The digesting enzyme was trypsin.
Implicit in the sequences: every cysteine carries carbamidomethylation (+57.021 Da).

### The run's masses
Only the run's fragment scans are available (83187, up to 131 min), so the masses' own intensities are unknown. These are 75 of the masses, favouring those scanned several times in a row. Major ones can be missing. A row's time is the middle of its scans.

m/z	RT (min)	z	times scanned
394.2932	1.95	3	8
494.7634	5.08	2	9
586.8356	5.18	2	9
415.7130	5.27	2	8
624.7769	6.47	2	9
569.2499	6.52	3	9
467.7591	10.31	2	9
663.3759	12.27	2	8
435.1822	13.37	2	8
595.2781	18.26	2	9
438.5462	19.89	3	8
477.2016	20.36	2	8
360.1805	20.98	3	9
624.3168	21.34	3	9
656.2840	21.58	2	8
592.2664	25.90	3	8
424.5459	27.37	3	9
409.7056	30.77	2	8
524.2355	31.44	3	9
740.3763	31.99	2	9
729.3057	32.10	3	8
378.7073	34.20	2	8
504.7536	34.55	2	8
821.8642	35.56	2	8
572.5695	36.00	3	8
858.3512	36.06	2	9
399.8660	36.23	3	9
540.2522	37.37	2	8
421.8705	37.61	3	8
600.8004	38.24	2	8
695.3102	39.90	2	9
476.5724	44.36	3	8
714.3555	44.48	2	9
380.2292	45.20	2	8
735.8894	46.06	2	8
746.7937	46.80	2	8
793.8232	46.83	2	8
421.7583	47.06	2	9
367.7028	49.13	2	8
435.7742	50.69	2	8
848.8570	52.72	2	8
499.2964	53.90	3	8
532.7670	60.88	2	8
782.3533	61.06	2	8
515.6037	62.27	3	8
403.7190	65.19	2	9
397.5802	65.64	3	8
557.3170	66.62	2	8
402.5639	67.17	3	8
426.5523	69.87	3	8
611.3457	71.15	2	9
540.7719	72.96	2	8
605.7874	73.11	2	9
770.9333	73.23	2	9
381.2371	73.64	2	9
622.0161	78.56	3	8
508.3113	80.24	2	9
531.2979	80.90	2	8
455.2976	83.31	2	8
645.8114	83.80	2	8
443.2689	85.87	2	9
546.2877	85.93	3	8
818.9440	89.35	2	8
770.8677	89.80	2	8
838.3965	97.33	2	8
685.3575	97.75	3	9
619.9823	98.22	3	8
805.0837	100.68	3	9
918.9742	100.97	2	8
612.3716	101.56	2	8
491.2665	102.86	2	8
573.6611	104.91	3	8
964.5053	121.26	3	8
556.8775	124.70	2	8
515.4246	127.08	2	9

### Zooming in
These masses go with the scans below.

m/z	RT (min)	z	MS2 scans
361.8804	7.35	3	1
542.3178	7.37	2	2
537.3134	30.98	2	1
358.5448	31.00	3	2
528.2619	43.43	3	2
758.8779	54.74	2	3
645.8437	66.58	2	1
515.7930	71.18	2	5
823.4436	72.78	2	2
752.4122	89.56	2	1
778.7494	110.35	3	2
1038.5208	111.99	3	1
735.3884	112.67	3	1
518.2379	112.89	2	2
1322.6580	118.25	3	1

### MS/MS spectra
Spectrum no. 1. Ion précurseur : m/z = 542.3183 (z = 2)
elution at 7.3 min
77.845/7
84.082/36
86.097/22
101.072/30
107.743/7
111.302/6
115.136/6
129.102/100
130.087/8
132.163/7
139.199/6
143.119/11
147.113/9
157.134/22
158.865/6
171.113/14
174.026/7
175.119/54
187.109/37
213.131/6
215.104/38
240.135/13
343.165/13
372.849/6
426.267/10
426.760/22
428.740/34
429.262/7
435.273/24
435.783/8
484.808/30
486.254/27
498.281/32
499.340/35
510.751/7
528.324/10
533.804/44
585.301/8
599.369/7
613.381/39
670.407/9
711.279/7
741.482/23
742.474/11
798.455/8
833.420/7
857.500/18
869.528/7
Plausible peptides:
  DVQKNPVKR (very strong)
Peaks accounted for:
| m/z | ion |
|---|---|
| 84.082 | Imm-K-NH3 |
| 101.072 | Imm-Q |
| 175.119 | y1 |
| 187.109 | a2 |
| 215.104 | b2 |
| 343.165 | b3 |
| 426.760 | y7-NH3++ |
| 435.273 | y7++ |
| 484.808 | y8++ |
| 499.340 | y4 |
| 533.804 | precursor-NH3++ |
| 585.301 | b5 |
| 613.381 | y5 |
| 741.482 | y6 |
| 869.528 | y7 |

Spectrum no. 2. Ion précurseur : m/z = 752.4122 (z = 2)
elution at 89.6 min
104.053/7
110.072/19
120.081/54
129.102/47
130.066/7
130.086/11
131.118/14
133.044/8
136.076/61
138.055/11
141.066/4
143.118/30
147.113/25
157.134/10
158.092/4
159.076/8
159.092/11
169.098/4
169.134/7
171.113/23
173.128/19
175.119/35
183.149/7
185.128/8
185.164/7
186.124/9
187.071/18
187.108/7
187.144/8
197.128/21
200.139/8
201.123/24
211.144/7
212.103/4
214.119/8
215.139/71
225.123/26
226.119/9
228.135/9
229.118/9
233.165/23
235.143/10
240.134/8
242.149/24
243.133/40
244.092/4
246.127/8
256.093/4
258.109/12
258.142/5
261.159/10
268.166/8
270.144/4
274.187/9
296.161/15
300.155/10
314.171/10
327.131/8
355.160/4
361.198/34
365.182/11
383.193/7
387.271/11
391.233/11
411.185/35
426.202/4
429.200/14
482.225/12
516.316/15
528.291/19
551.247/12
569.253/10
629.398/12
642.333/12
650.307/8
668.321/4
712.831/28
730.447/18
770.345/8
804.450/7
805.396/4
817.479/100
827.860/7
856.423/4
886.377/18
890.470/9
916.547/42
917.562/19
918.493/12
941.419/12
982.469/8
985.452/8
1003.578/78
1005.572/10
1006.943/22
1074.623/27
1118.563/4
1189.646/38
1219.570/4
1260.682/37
Plausible peptides:
  ELADASVSTIEIVR with an M+1 precursor (very strong)
Peaks accounted for:
| m/z | ion |
|---|---|
| 141.066 | int. AS-H2O |
| 157.134 | int. LA-CO |
| 158.092 | y1-NH3 |
| 159.076 | int. AS |
| 169.098 | int. SV-H2O |
| 175.119 | y1 |
| 185.128 | int. LA |
| 187.071 | int. AD |
| 187.108 | int. SV |
| 215.139 | a2 |
| 225.123 | b2-H2O |
| 243.133 | b2 |
| 258.109 | int. ADA |
| 274.187 | y2 |
| 296.161 | b3-H2O |
| 300.155 | int. LAD |
| 314.171 | b3 |
| 387.271 | y3 |
| 411.185 | b4-H2O |
| 429.200 | b4 |
| 482.225 | b5-H2O |
| 516.316 | y4 |
| 569.253 | b6-H2O |
| 629.398 | y5 |
| 668.321 | b7-H2O |
| 730.447 | y6 |
| 817.479 | y7 |
| 916.547 | y8 |
| 1003.578 | y9 |
| 1074.623 | y10 |
| 1189.646 | y11 |
| 1260.682 | y12 |

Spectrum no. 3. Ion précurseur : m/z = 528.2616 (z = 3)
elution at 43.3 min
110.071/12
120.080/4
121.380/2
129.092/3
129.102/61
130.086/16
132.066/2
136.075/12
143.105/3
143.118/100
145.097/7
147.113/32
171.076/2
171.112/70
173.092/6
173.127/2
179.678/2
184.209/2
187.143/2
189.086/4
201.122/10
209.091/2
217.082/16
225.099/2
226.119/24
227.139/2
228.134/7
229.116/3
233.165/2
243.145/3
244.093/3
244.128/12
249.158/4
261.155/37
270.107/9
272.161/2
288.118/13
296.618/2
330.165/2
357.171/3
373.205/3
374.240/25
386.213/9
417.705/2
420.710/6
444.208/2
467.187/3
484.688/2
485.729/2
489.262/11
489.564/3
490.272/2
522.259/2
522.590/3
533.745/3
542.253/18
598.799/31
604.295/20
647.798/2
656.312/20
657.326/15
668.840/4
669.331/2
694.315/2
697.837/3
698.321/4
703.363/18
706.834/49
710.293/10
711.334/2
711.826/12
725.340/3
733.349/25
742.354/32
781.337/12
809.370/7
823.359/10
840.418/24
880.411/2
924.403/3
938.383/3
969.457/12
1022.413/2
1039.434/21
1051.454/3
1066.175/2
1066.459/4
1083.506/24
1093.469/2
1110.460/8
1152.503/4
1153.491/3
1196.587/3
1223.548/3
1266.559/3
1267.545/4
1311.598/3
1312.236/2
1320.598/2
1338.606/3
Plausible peptides:
  VATDINEHVDDINK (very strong)
Peaks accounted for:
| m/z | ion |
|---|---|
| 110.071 | Imm-H |
| 129.102 | y1-H2O |
| 130.086 | y1-NH3 |
| 143.118 | a2 |
| 145.097 | int. AT-CO |
| 147.113 | y1 |
| 171.112 | b2 |
| 173.092 | int. AT |
| 189.086 | int. TD-CO |
| 201.122 | int. DI-CO |
| 217.082 | int. TD |
| 228.134 | int. IN |
| 229.116 | int. DI |
| 243.145 | y2-H2O |
| 244.093 | int. NE |
| 244.128 | y2-NH3 |
| 261.155 | y2 |
| 270.107 | int. ATD-H2O |
| 272.161 | b3 |
| 288.118 | int. ATD |
| 330.165 | int. TDI |
| 374.240 | y3 |
| 420.710 | y7++ |
| 444.208 | int. TDIN |
| 467.187 | int. HVDD |
| 489.262 | y4 |
| 522.259 | precursor-H2O+++ |
| 522.590 | precursor-NH3+++ |
| 533.745 | y9-NH3++ |
| 542.253 | y9++ |
| 598.799 | y10++ |
| 604.295 | y5 |
| 647.798 | y11-NH3++ |
| 656.312 | y11++ |
| 697.837 | y12-H2O++ |
| 698.321 | y12-NH3++ |
| 703.363 | y6 |
| 706.834 | y12++ |
| 725.340 | b7-H2O |
| 733.349 | y13-H2O++ |
| 742.354 | y13++ |
| 840.418 | y7 |
| 880.411 | b8 |
| 969.457 | y8 |
| 1066.459 | y9-NH3 |
| 1083.506 | y9 |
| 1196.587 | y10 |
| 1311.598 | y11 |

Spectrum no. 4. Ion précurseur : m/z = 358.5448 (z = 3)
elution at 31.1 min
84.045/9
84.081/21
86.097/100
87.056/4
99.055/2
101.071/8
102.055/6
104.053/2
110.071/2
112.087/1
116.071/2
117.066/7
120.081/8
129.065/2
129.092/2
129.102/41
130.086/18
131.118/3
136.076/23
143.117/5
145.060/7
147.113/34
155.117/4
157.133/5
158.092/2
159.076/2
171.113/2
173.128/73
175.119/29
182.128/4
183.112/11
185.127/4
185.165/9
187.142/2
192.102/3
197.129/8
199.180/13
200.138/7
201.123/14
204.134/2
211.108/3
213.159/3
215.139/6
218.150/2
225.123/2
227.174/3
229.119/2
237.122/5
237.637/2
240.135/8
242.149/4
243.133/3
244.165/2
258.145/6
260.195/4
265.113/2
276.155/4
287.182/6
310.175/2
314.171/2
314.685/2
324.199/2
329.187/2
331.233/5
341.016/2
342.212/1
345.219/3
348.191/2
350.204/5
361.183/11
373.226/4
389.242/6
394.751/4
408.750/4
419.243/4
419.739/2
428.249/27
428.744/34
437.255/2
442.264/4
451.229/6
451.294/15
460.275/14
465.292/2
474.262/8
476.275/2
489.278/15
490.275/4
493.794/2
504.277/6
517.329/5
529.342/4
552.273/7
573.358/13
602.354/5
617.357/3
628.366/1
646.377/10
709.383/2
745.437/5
Plausible peptides:
  SLQVEKLEK (very strong)
Peaks accounted for:
| m/z | ion |
|---|---|
| 84.045 | Imm-E-H2O |
| 84.081 | Imm-K-NH3 |
| 86.097 | Imm-L/I |
| 101.071 | Imm-Q |
| 102.055 | Imm-E |
| 129.102 | y1-H2O |
| 130.086 | y1-NH3 |
| 147.113 | y1 |
| 173.128 | a2 |
| 183.112 | b2-H2O |
| 201.123 | b2 |
| 211.108 | int. VE-H2O |
| 215.139 | int. LE-CO |
| 225.123 | int. LE-H2O |
| 229.119 | int. VE |
| 242.149 | int. LQ |
| 243.133 | int. LE |
| 258.145 | y2-H2O |
| 276.155 | y2 |
| 314.685 | y5-H2O++ |
| 373.226 | y6++ |
| 389.242 | y3 |
| 428.249 | b4 |
| 428.744 | y7-NH3++ |
| 437.255 | y7++ |
| 493.794 | y8++ |
| 517.329 | y4 |
| 628.366 | y5-H2O |
| 646.377 | y5 |
| 745.437 | y6 |

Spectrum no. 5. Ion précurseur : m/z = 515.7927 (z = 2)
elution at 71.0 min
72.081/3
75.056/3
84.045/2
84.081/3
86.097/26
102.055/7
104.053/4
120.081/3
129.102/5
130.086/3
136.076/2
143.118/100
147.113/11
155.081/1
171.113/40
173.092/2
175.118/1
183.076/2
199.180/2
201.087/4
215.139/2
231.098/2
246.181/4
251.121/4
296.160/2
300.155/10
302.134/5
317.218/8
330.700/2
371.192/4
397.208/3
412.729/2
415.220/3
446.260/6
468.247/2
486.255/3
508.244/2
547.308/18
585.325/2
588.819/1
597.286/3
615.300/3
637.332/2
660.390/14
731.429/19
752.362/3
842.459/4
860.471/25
Plausible peptides:
  GIEALTEAVK (very strong)
Peaks accounted for:
| m/z | ion |
|---|---|
| 72.081 | Imm-V |
| 84.045 | Imm-E-H2O |
| 84.081 | Imm-K-NH3 |
| 86.097 | Imm-L/I |
| 102.055 | Imm-E |
| 129.102 | y1-H2O |
| 130.086 | y1-NH3 |
| 143.118 | a2 |
| 147.113 | y1 |
| 171.113 | b2 |
| 173.092 | int. EA-CO |
| 183.076 | int. EA-H2O |
| 201.087 | int. EA |
| 215.139 | int. LT |
| 231.098 | int. TE |
| 246.181 | y2 |
| 300.155 | b3 |
| 302.134 | int. TEA |
| 317.218 | y3 |
| 330.700 | y6++ |
| 371.192 | b4 |
| 415.220 | int. EALT |
| 446.260 | y4 |
| 547.308 | y5 |
| 585.325 | b6 |
| 660.390 | y6 |
| 731.429 | y7 |
| 842.459 | y8-H2O |
| 860.471 | y8 |

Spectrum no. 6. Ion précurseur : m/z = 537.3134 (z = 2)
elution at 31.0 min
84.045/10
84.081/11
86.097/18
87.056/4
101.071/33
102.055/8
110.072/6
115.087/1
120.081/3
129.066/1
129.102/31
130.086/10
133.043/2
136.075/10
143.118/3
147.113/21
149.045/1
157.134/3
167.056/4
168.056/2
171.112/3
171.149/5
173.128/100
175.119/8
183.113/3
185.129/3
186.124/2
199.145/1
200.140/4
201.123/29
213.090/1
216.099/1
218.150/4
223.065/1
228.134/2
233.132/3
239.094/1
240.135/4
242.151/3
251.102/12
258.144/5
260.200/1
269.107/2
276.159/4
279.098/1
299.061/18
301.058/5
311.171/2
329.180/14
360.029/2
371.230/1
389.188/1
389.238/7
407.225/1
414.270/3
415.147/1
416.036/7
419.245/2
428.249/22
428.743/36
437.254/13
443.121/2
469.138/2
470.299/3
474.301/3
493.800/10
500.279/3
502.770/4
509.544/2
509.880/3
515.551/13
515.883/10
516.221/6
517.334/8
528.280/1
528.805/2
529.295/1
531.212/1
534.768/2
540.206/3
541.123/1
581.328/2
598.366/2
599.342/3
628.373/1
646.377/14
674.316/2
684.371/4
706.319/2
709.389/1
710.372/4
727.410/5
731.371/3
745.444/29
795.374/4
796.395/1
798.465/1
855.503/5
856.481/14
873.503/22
The same neutral mass as scan 4, in a different charge state and at about the same time. Recurring here: that scan's y1, y2, y3, y4, y5, y6, y7++ and y8++.
Plausible peptides:
  SLQVEKLEK (very strong)
Peaks accounted for:
| m/z | ion |
|---|---|
| 84.045 | Imm-E-H2O |
| 84.081 | Imm-K-NH3 |
| 86.097 | Imm-L/I |
| 101.071 | Imm-Q |
| 102.055 | Imm-E |
| 129.102 | y1-H2O |
| 130.086 | y1-NH3 |
| 147.113 | y1 |
| 173.128 | a2 |
| 183.113 | b2-H2O |
| 200.140 | int. QV-CO |
| 201.123 | b2 |
| 228.134 | int. QV |
| 242.151 | int. LQ |
| 258.144 | y2-H2O |
| 276.159 | y2 |
| 311.171 | b3-H2O |
| 329.180 | b3 |
| 371.230 | y3-H2O |
| 389.238 | y3 |
| 428.249 | b4 |
| 428.743 | y7-NH3++ |
| 437.254 | y7++ |
| 470.299 | int. VEKL |
| 493.800 | y8++ |
| 517.334 | y4 |
| 528.805 | precursor-NH3++ |
| 646.377 | y5 |
| 745.444 | y6 |
| 798.465 | b7 |
| 856.481 | y7-NH3 |
| 873.503 | y7 |

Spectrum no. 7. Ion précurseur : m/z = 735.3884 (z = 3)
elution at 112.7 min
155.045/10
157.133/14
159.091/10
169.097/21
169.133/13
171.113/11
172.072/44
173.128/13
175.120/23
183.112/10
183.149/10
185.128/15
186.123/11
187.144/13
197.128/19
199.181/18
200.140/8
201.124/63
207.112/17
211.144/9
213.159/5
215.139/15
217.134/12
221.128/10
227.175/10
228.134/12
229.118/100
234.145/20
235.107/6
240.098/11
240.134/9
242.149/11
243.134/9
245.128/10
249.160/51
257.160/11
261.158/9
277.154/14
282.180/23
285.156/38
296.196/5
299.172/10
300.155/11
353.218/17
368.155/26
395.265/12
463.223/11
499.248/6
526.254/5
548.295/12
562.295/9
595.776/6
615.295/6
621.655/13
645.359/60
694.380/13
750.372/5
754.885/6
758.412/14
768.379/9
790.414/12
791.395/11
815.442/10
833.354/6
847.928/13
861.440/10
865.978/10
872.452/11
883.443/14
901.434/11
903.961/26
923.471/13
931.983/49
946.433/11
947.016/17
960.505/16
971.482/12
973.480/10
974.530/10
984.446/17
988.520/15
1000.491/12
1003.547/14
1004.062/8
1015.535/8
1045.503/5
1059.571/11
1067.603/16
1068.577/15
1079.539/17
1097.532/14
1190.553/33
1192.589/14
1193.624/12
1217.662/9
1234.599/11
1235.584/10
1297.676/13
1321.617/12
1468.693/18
Plausible peptides:
  VELPALIFSHLTDELYESK (very strong)
Peaks accounted for:
| m/z | ion |
|---|---|
| 201.124 | a2 |
| 229.118 | b2 |
| 234.145 | y2 |
| 282.180 | int. LPA |
| 395.265 | int. LPAL |
| 526.254 | y4 |
| 621.655 | y16+++ |
| 750.372 | y6-H2O |
| 768.379 | y6 |
| 791.395 | y13++ |
| 847.928 | y14++ |
| 883.443 | y15++ |
| 923.471 | y16-NH3++ |
| 931.983 | y16++ |
| 984.446 | y8 |
| 988.520 | y17++ |
| 1079.539 | y9-H2O |
| 1097.532 | y9 |
| 1234.599 | y10 |
| 1321.617 | y11 |
| 1468.693 | y12 |

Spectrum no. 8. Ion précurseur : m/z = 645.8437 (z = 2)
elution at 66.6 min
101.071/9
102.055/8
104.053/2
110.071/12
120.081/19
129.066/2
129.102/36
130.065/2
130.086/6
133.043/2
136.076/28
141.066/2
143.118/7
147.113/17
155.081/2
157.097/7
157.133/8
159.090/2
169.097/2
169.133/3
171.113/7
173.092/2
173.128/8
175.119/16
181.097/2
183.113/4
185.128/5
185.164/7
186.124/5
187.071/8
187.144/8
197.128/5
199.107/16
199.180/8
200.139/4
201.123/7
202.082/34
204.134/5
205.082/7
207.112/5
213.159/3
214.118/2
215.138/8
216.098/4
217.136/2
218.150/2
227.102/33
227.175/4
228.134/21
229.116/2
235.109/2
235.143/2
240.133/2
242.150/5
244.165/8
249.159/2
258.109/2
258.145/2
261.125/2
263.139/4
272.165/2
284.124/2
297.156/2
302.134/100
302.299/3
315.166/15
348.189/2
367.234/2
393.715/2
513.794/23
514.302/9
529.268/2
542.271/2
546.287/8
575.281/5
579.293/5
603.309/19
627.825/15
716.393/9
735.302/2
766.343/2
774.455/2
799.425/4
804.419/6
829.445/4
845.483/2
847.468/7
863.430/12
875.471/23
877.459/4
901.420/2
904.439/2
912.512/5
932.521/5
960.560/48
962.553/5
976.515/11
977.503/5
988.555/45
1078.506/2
Plausible peptides:
  SNILM[Oxidation]LGPTGSGK (moderate)
  SNILM[Oxidation]IGPTGSGK (very weak)
These differ only by I and L, which have the same mass.
Peaks accounted for (best match):
| m/z | ion |
|---|---|
| 104.053 | Imm-M |
| 129.102 | y1-H2O |
| 130.086 | y1-NH3 |
| 147.113 | y1 |
| 186.124 | y2-H2O |
| 202.082 | b2 |
| 204.134 | y2 |
| 297.156 | b3-H2O |
| 315.166 | b3 |
| 348.189 | y4 |
| 546.287 | y6 |
| 575.281 | b5 |
| 603.309 | y7 |
| 716.393 | y8 |
| 799.425 | y9-CH4SO |
| 863.430 | y9 |
| 912.512 | y10-CH4SO |
| 976.515 | y10 |

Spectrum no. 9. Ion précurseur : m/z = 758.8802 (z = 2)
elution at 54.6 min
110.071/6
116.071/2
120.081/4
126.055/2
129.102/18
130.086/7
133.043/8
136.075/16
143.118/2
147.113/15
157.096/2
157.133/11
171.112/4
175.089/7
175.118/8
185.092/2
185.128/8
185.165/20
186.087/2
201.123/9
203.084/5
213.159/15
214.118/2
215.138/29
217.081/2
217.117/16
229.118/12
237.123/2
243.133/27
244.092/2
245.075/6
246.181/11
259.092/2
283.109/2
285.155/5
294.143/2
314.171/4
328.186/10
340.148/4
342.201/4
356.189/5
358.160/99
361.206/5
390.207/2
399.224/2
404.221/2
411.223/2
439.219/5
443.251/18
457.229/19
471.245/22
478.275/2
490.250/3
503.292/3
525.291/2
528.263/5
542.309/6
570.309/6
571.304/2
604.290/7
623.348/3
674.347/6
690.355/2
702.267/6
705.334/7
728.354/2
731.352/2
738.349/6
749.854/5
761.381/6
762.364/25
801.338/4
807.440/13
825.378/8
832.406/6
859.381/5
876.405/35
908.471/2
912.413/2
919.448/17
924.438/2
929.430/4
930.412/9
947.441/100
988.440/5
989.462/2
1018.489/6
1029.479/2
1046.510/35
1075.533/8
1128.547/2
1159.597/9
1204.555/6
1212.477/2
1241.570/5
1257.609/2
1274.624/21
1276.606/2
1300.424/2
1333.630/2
Plausible peptides:
  IEDLVANGTNEDVK (very strong)
Peaks accounted for:
| m/z | ion |
|---|---|
| 129.102 | y1-H2O |
| 130.086 | y1-NH3 |
| 143.118 | int. VA-CO |
| 147.113 | y1 |
| 171.112 | int. VA |
| 185.165 | int. LV-CO |
| 186.087 | int. AN |
| 201.123 | int. DL-CO |
| 213.159 | int. LV |
| 215.138 | a2 |
| 217.081 | int. ED-CO |
| 229.118 | int. DL |
| 243.133 | b2 |
| 244.092 | int. NE |
| 245.075 | int. ED |
| 246.181 | y2 |
| 285.155 | int. VAN |
| 328.186 | int. DLV |
| 340.148 | b3-H2O |
| 358.160 | b3 |
| 361.206 | y3 |
| 399.224 | int. DLVA |
| 443.251 | a4 |
| 457.229 | int. EDLV |
| 471.245 | b4 |
| 490.250 | y4 |
| 570.309 | b5 |
| 604.290 | y5 |
| 705.334 | y6 |
| 762.364 | y7 |
| 859.381 | y8-NH3 |
| 876.405 | y8 |
| 929.430 | y9-H2O |
| 930.412 | y9-NH3 |
| 947.441 | y9 |
| 1029.479 | y10-NH3 |
| 1046.510 | y10 |
| 1159.597 | y11 |
| 1274.624 | y12 |

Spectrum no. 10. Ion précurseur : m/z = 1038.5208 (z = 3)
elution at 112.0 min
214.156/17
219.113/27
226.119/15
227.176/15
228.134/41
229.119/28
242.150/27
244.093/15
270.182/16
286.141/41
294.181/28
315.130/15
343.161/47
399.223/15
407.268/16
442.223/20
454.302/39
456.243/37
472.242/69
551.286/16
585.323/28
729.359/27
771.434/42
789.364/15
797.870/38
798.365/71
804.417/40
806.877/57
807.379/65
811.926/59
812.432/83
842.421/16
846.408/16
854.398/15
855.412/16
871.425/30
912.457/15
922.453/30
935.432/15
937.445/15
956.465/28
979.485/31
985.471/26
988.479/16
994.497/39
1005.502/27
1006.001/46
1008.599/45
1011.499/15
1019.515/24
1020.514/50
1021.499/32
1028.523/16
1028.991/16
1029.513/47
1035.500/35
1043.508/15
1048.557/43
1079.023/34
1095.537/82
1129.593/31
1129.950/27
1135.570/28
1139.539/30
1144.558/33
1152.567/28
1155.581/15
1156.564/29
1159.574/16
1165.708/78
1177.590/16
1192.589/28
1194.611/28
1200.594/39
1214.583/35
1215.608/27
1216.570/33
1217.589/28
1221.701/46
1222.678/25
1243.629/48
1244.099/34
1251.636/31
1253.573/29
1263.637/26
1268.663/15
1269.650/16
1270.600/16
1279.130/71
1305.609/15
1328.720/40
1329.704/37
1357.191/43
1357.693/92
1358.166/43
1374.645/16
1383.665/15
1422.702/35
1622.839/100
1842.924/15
Plausible peptides:
  IGVEGVASELAQDGYPQENIDKYLDLFK with an M+2 precursor (strong)
Peaks accounted for:
| m/z | ion |
|---|---|
| 270.182 | b3 |
| 294.181 | y2 |
| 399.223 | b4 |
| 407.268 | y3 |
| 456.243 | b5 |
| 811.926 | y13++ |
| 812.432 | y13++ isotope |
| 842.421 | b9 |
| 979.485 | y16++ |
| 1043.508 | y17++ |
| 1079.023 | y18++ |
| 1135.570 | y19++ |
| 1243.629 | y21++ |
| 1251.636 | b13-H2O |
| 1269.650 | b13 |
| 1270.600 | y22-NH3++ |
| 1279.130 | y22++ |
| 1357.191 | y24++ |
| 1357.693 | y24++ isotope |
| 1622.839 | y13 |
| 1842.924 | y15 |

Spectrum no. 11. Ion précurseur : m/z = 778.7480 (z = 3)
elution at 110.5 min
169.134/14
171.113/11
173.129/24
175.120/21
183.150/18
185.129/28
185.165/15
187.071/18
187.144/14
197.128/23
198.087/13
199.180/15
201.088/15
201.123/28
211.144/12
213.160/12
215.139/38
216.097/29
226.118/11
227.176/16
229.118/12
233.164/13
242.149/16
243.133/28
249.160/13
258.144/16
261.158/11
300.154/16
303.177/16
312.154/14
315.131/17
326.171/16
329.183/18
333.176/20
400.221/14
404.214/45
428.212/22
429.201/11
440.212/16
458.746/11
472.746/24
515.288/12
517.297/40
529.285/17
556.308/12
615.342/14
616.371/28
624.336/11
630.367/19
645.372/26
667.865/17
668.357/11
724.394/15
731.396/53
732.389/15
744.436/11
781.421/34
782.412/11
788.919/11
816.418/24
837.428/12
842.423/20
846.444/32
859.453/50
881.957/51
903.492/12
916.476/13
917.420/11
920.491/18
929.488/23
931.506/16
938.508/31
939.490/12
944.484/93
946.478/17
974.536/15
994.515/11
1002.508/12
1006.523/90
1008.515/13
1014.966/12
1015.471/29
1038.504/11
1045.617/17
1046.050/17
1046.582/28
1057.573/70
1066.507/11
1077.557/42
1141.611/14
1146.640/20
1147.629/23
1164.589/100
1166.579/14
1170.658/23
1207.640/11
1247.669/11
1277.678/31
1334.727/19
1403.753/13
Plausible peptides:
  ELSQLADEISTGLETLKADTAK with an M+1 precursor (strong)
Peaks accounted for:
| m/z | ion |
|---|---|
| 201.123 | y2-NH3 |
| 215.139 | a2 |
| 243.133 | b2 |
| 312.154 | b3-H2O |
| 440.212 | b4-H2O |
| 615.342 | y6-H2O |
| 624.336 | y12++ |
| 667.865 | y13++ |
| 724.394 | y14++ |
| 788.919 | y15++ |
| 837.428 | y16-H2O++ |
| 846.444 | y16++ |
| 881.957 | y17++ |
| 929.488 | y18-H2O++ |
| 938.508 | y18++ |
| 1046.050 | y20++ |
| 1146.640 | y11 |
| 1247.669 | y12 |
| 1334.727 | y13 |

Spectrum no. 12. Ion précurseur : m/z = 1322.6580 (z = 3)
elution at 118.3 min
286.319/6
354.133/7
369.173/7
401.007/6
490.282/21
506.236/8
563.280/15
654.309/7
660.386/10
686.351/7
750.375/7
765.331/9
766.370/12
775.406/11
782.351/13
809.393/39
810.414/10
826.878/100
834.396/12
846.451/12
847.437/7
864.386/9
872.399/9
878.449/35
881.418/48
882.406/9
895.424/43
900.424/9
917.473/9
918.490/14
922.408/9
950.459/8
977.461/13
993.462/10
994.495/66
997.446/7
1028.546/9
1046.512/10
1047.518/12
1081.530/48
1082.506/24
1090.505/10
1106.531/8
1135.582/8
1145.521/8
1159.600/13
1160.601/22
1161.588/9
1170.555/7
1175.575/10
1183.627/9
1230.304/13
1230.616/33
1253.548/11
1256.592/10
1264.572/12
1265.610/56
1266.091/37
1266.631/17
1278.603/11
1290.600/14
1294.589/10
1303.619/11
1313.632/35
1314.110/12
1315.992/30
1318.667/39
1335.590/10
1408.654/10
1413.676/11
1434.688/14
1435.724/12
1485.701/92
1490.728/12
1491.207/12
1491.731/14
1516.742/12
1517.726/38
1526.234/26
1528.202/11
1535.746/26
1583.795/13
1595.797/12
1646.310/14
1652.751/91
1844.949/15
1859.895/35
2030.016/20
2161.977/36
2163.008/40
Plausible peptides:
  IPFFNFEVPTELPGVDPAILDPRDTYADAAEWETK with an M+2 precursor (weak)
Peaks accounted for:
| m/z | ion |
|---|---|
| 369.173 | int. PGVD |
| 506.236 | int. PFFN |
| 563.280 | y4 |
| 782.351 | int. PFFNFE |
| 826.878 | y14++ |
| 834.396 | y7 |
| 895.424 | b7 |
| 977.461 | b8-NH3 |
| 994.495 | b8 |
| 1081.530 | y19++ |
| 1175.575 | b10-NH3 |
| 1256.592 | y23-H2O++ |
| 1265.610 | y23++ |
| 1303.619 | b11-H2O |
| 1313.632 | y24-NH3++ |
| 1315.992 | precursor-H2O+++ |
| 1485.701 | y27++ |
| 1526.234 | y28-H2O++ |
| 1652.751 | y14 |

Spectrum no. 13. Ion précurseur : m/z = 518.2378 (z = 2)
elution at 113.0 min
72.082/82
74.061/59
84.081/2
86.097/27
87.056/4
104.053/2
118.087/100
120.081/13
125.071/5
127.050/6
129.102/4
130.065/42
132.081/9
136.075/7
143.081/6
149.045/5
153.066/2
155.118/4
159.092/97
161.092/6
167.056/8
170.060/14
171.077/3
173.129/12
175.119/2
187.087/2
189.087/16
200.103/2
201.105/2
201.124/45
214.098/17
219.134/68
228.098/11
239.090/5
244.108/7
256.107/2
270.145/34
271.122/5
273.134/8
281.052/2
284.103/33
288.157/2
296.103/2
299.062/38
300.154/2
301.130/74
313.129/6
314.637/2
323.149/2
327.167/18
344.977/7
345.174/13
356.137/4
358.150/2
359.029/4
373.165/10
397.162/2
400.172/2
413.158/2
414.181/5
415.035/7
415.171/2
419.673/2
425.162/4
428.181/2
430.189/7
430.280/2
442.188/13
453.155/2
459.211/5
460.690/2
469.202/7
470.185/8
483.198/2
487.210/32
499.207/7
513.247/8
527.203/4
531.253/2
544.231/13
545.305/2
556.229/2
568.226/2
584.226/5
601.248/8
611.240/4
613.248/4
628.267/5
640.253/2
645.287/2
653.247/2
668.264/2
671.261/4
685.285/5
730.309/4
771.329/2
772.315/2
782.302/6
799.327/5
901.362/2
Plausible peptides:
  WNWWGSTV (strong)
Peaks accounted for:
| m/z | ion |
|---|---|
| 72.082 | Imm-V |
| 74.061 | Imm-T |
| 87.056 | Imm-N |
| 118.087 | y1 |
| 159.092 | Imm-W |
| 161.092 | int. ST-CO |
| 171.077 | int. ST-H2O |
| 189.087 | int. ST |
| 201.124 | y2-H2O |
| 219.134 | y2 |
| 244.108 | int. WG |
| 273.134 | a2 |
| 284.103 | b2-NH3 |
| 288.157 | y3-H2O |
| 301.130 | b2 |
| 345.174 | y4-H2O |
| 373.165 | int. WW |
| 430.189 | int. WWG |
| 459.211 | a3 |
| 469.202 | b3-H2O |
| 470.185 | b3-NH3 |
| 487.210 | b3 |
| 531.253 | y5-H2O |
| 544.231 | int. NWWG |
| 730.309 | b5 |
| 799.327 | b6-H2O |
| 901.362 | b7-NH3 |

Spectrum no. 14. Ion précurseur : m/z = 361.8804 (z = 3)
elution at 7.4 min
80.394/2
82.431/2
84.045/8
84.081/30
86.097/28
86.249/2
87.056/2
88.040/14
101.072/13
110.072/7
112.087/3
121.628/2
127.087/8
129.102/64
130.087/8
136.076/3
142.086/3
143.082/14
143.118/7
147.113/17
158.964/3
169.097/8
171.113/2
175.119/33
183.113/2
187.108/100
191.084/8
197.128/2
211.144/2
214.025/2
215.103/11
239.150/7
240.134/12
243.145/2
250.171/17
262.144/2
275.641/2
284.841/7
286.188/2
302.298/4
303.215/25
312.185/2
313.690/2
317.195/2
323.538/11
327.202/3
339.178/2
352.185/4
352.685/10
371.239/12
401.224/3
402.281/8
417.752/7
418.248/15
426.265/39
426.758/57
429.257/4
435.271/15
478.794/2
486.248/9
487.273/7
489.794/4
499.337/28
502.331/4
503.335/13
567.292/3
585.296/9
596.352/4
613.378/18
Same neutral mass as scan 1, in a different charge state and at about the same time. Shared peaks include that scan's b2, b5, y1, y4, y5 and y7++.
Plausible peptides:
  DVQKNPVKR (very strong)
Peaks accounted for:
| m/z | ion |
|---|---|
| 84.045 | Imm-Q-NH3 |
| 84.081 | Imm-K-NH3 |
| 87.056 | Imm-N |
| 88.040 | a1 |
| 101.072 | Imm-Q |
| 112.087 | Imm-R-NH3 |
| 175.119 | y1 |
| 187.108 | a2 |
| 197.128 | int. PV |
| 215.103 | b2 |
| 243.145 | int. KN |
| 250.171 | y4++ |
| 286.188 | y2-NH3 |
| 303.215 | y2 |
| 323.538 | y8+++ |
| 371.239 | y6++ |
| 402.281 | y3 |
| 426.758 | y7-NH3++ |
| 435.271 | y7++ |
| 499.337 | y4 |
| 567.292 | b5-H2O |
| 585.296 | b5 |
| 596.352 | y5-NH3 |
| 613.378 | y5 |

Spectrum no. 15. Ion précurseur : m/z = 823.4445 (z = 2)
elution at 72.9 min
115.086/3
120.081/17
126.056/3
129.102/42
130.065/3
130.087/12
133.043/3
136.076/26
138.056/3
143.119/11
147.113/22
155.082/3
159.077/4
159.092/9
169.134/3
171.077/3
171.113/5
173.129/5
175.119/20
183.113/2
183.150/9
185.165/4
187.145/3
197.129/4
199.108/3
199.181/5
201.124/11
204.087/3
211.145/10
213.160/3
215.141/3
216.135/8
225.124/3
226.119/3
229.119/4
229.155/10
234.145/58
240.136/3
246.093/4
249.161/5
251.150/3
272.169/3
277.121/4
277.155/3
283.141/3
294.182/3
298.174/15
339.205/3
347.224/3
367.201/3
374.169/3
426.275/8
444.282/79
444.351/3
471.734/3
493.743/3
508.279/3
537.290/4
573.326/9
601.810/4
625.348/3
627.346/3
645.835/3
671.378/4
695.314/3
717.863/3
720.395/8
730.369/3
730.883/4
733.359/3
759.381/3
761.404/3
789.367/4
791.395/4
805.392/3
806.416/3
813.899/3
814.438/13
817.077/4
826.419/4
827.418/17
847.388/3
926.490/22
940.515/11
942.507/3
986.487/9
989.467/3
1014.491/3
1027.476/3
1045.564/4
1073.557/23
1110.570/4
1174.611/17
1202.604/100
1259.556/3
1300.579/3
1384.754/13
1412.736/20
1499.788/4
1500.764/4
Plausible peptides:
  LIERDAEVFEPLSK (very strong)
Peaks accounted for:
| m/z | ion |
|---|---|
| 120.081 | Imm-F |
| 129.102 | y1-H2O |
| 130.087 | y1-NH3 |
| 147.113 | y1 |
| 173.129 | int. LS-CO |
| 183.113 | int. LS-H2O |
| 183.150 | int. PL-CO |
| 199.181 | a2 |
| 201.124 | int. LS |
| 211.145 | int. PL |
| 216.135 | y2-H2O |
| 229.119 | int. EV |
| 234.145 | y2 |
| 298.174 | int. PLS |
| 347.224 | y3 |
| 374.169 | int. FEP |
| 426.275 | y4-H2O |
| 444.282 | y4 |
| 537.290 | b9++ |
| 573.326 | y5 |
| 601.810 | b10++ |
| 627.346 | b5 |
| 645.835 | y11++ |
| 720.395 | y6 |
| 814.438 | precursor-H2O++ |
| 827.418 | b7 |
| 926.490 | b8 |
| 1045.564 | a9 |
| 1073.557 | b9 |
| 1174.611 | a10 |
| 1202.604 | b10 |
| 1384.754 | a12 |
| 1412.736 | b12 |
| 1499.788 | b13 |

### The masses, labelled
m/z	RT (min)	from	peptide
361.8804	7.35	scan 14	DVQKNPVKR
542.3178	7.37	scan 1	DVQKNPVKR
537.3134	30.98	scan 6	SLQVEKLEK
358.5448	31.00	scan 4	SLQVEKLEK
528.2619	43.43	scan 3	VATDINEHVDDINK
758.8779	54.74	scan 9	IEDLVANGTNEDVK
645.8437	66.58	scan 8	SNILM[Oxidation]LGPTGSGK (I or L uncertain)
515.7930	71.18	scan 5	GIEALTEAVK
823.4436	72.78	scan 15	LIERDAEVFEPLSK
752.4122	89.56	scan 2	ELADASVSTIEIVR with an M+1 precursor
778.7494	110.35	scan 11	ELSQLADEISTGLETLKADTAK with an M+1 precursor
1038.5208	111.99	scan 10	IGVEGVASELAQDGYPQENIDKYLDLFK with an M+2 precursor
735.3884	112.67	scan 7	VELPALIFSHLTDELYESK
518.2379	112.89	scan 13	WNWWGSTV
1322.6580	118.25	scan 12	IPFFNFEVPTELPGVDPAILDPRDTYADAAEWETK with an M+2 precursor (uncertain)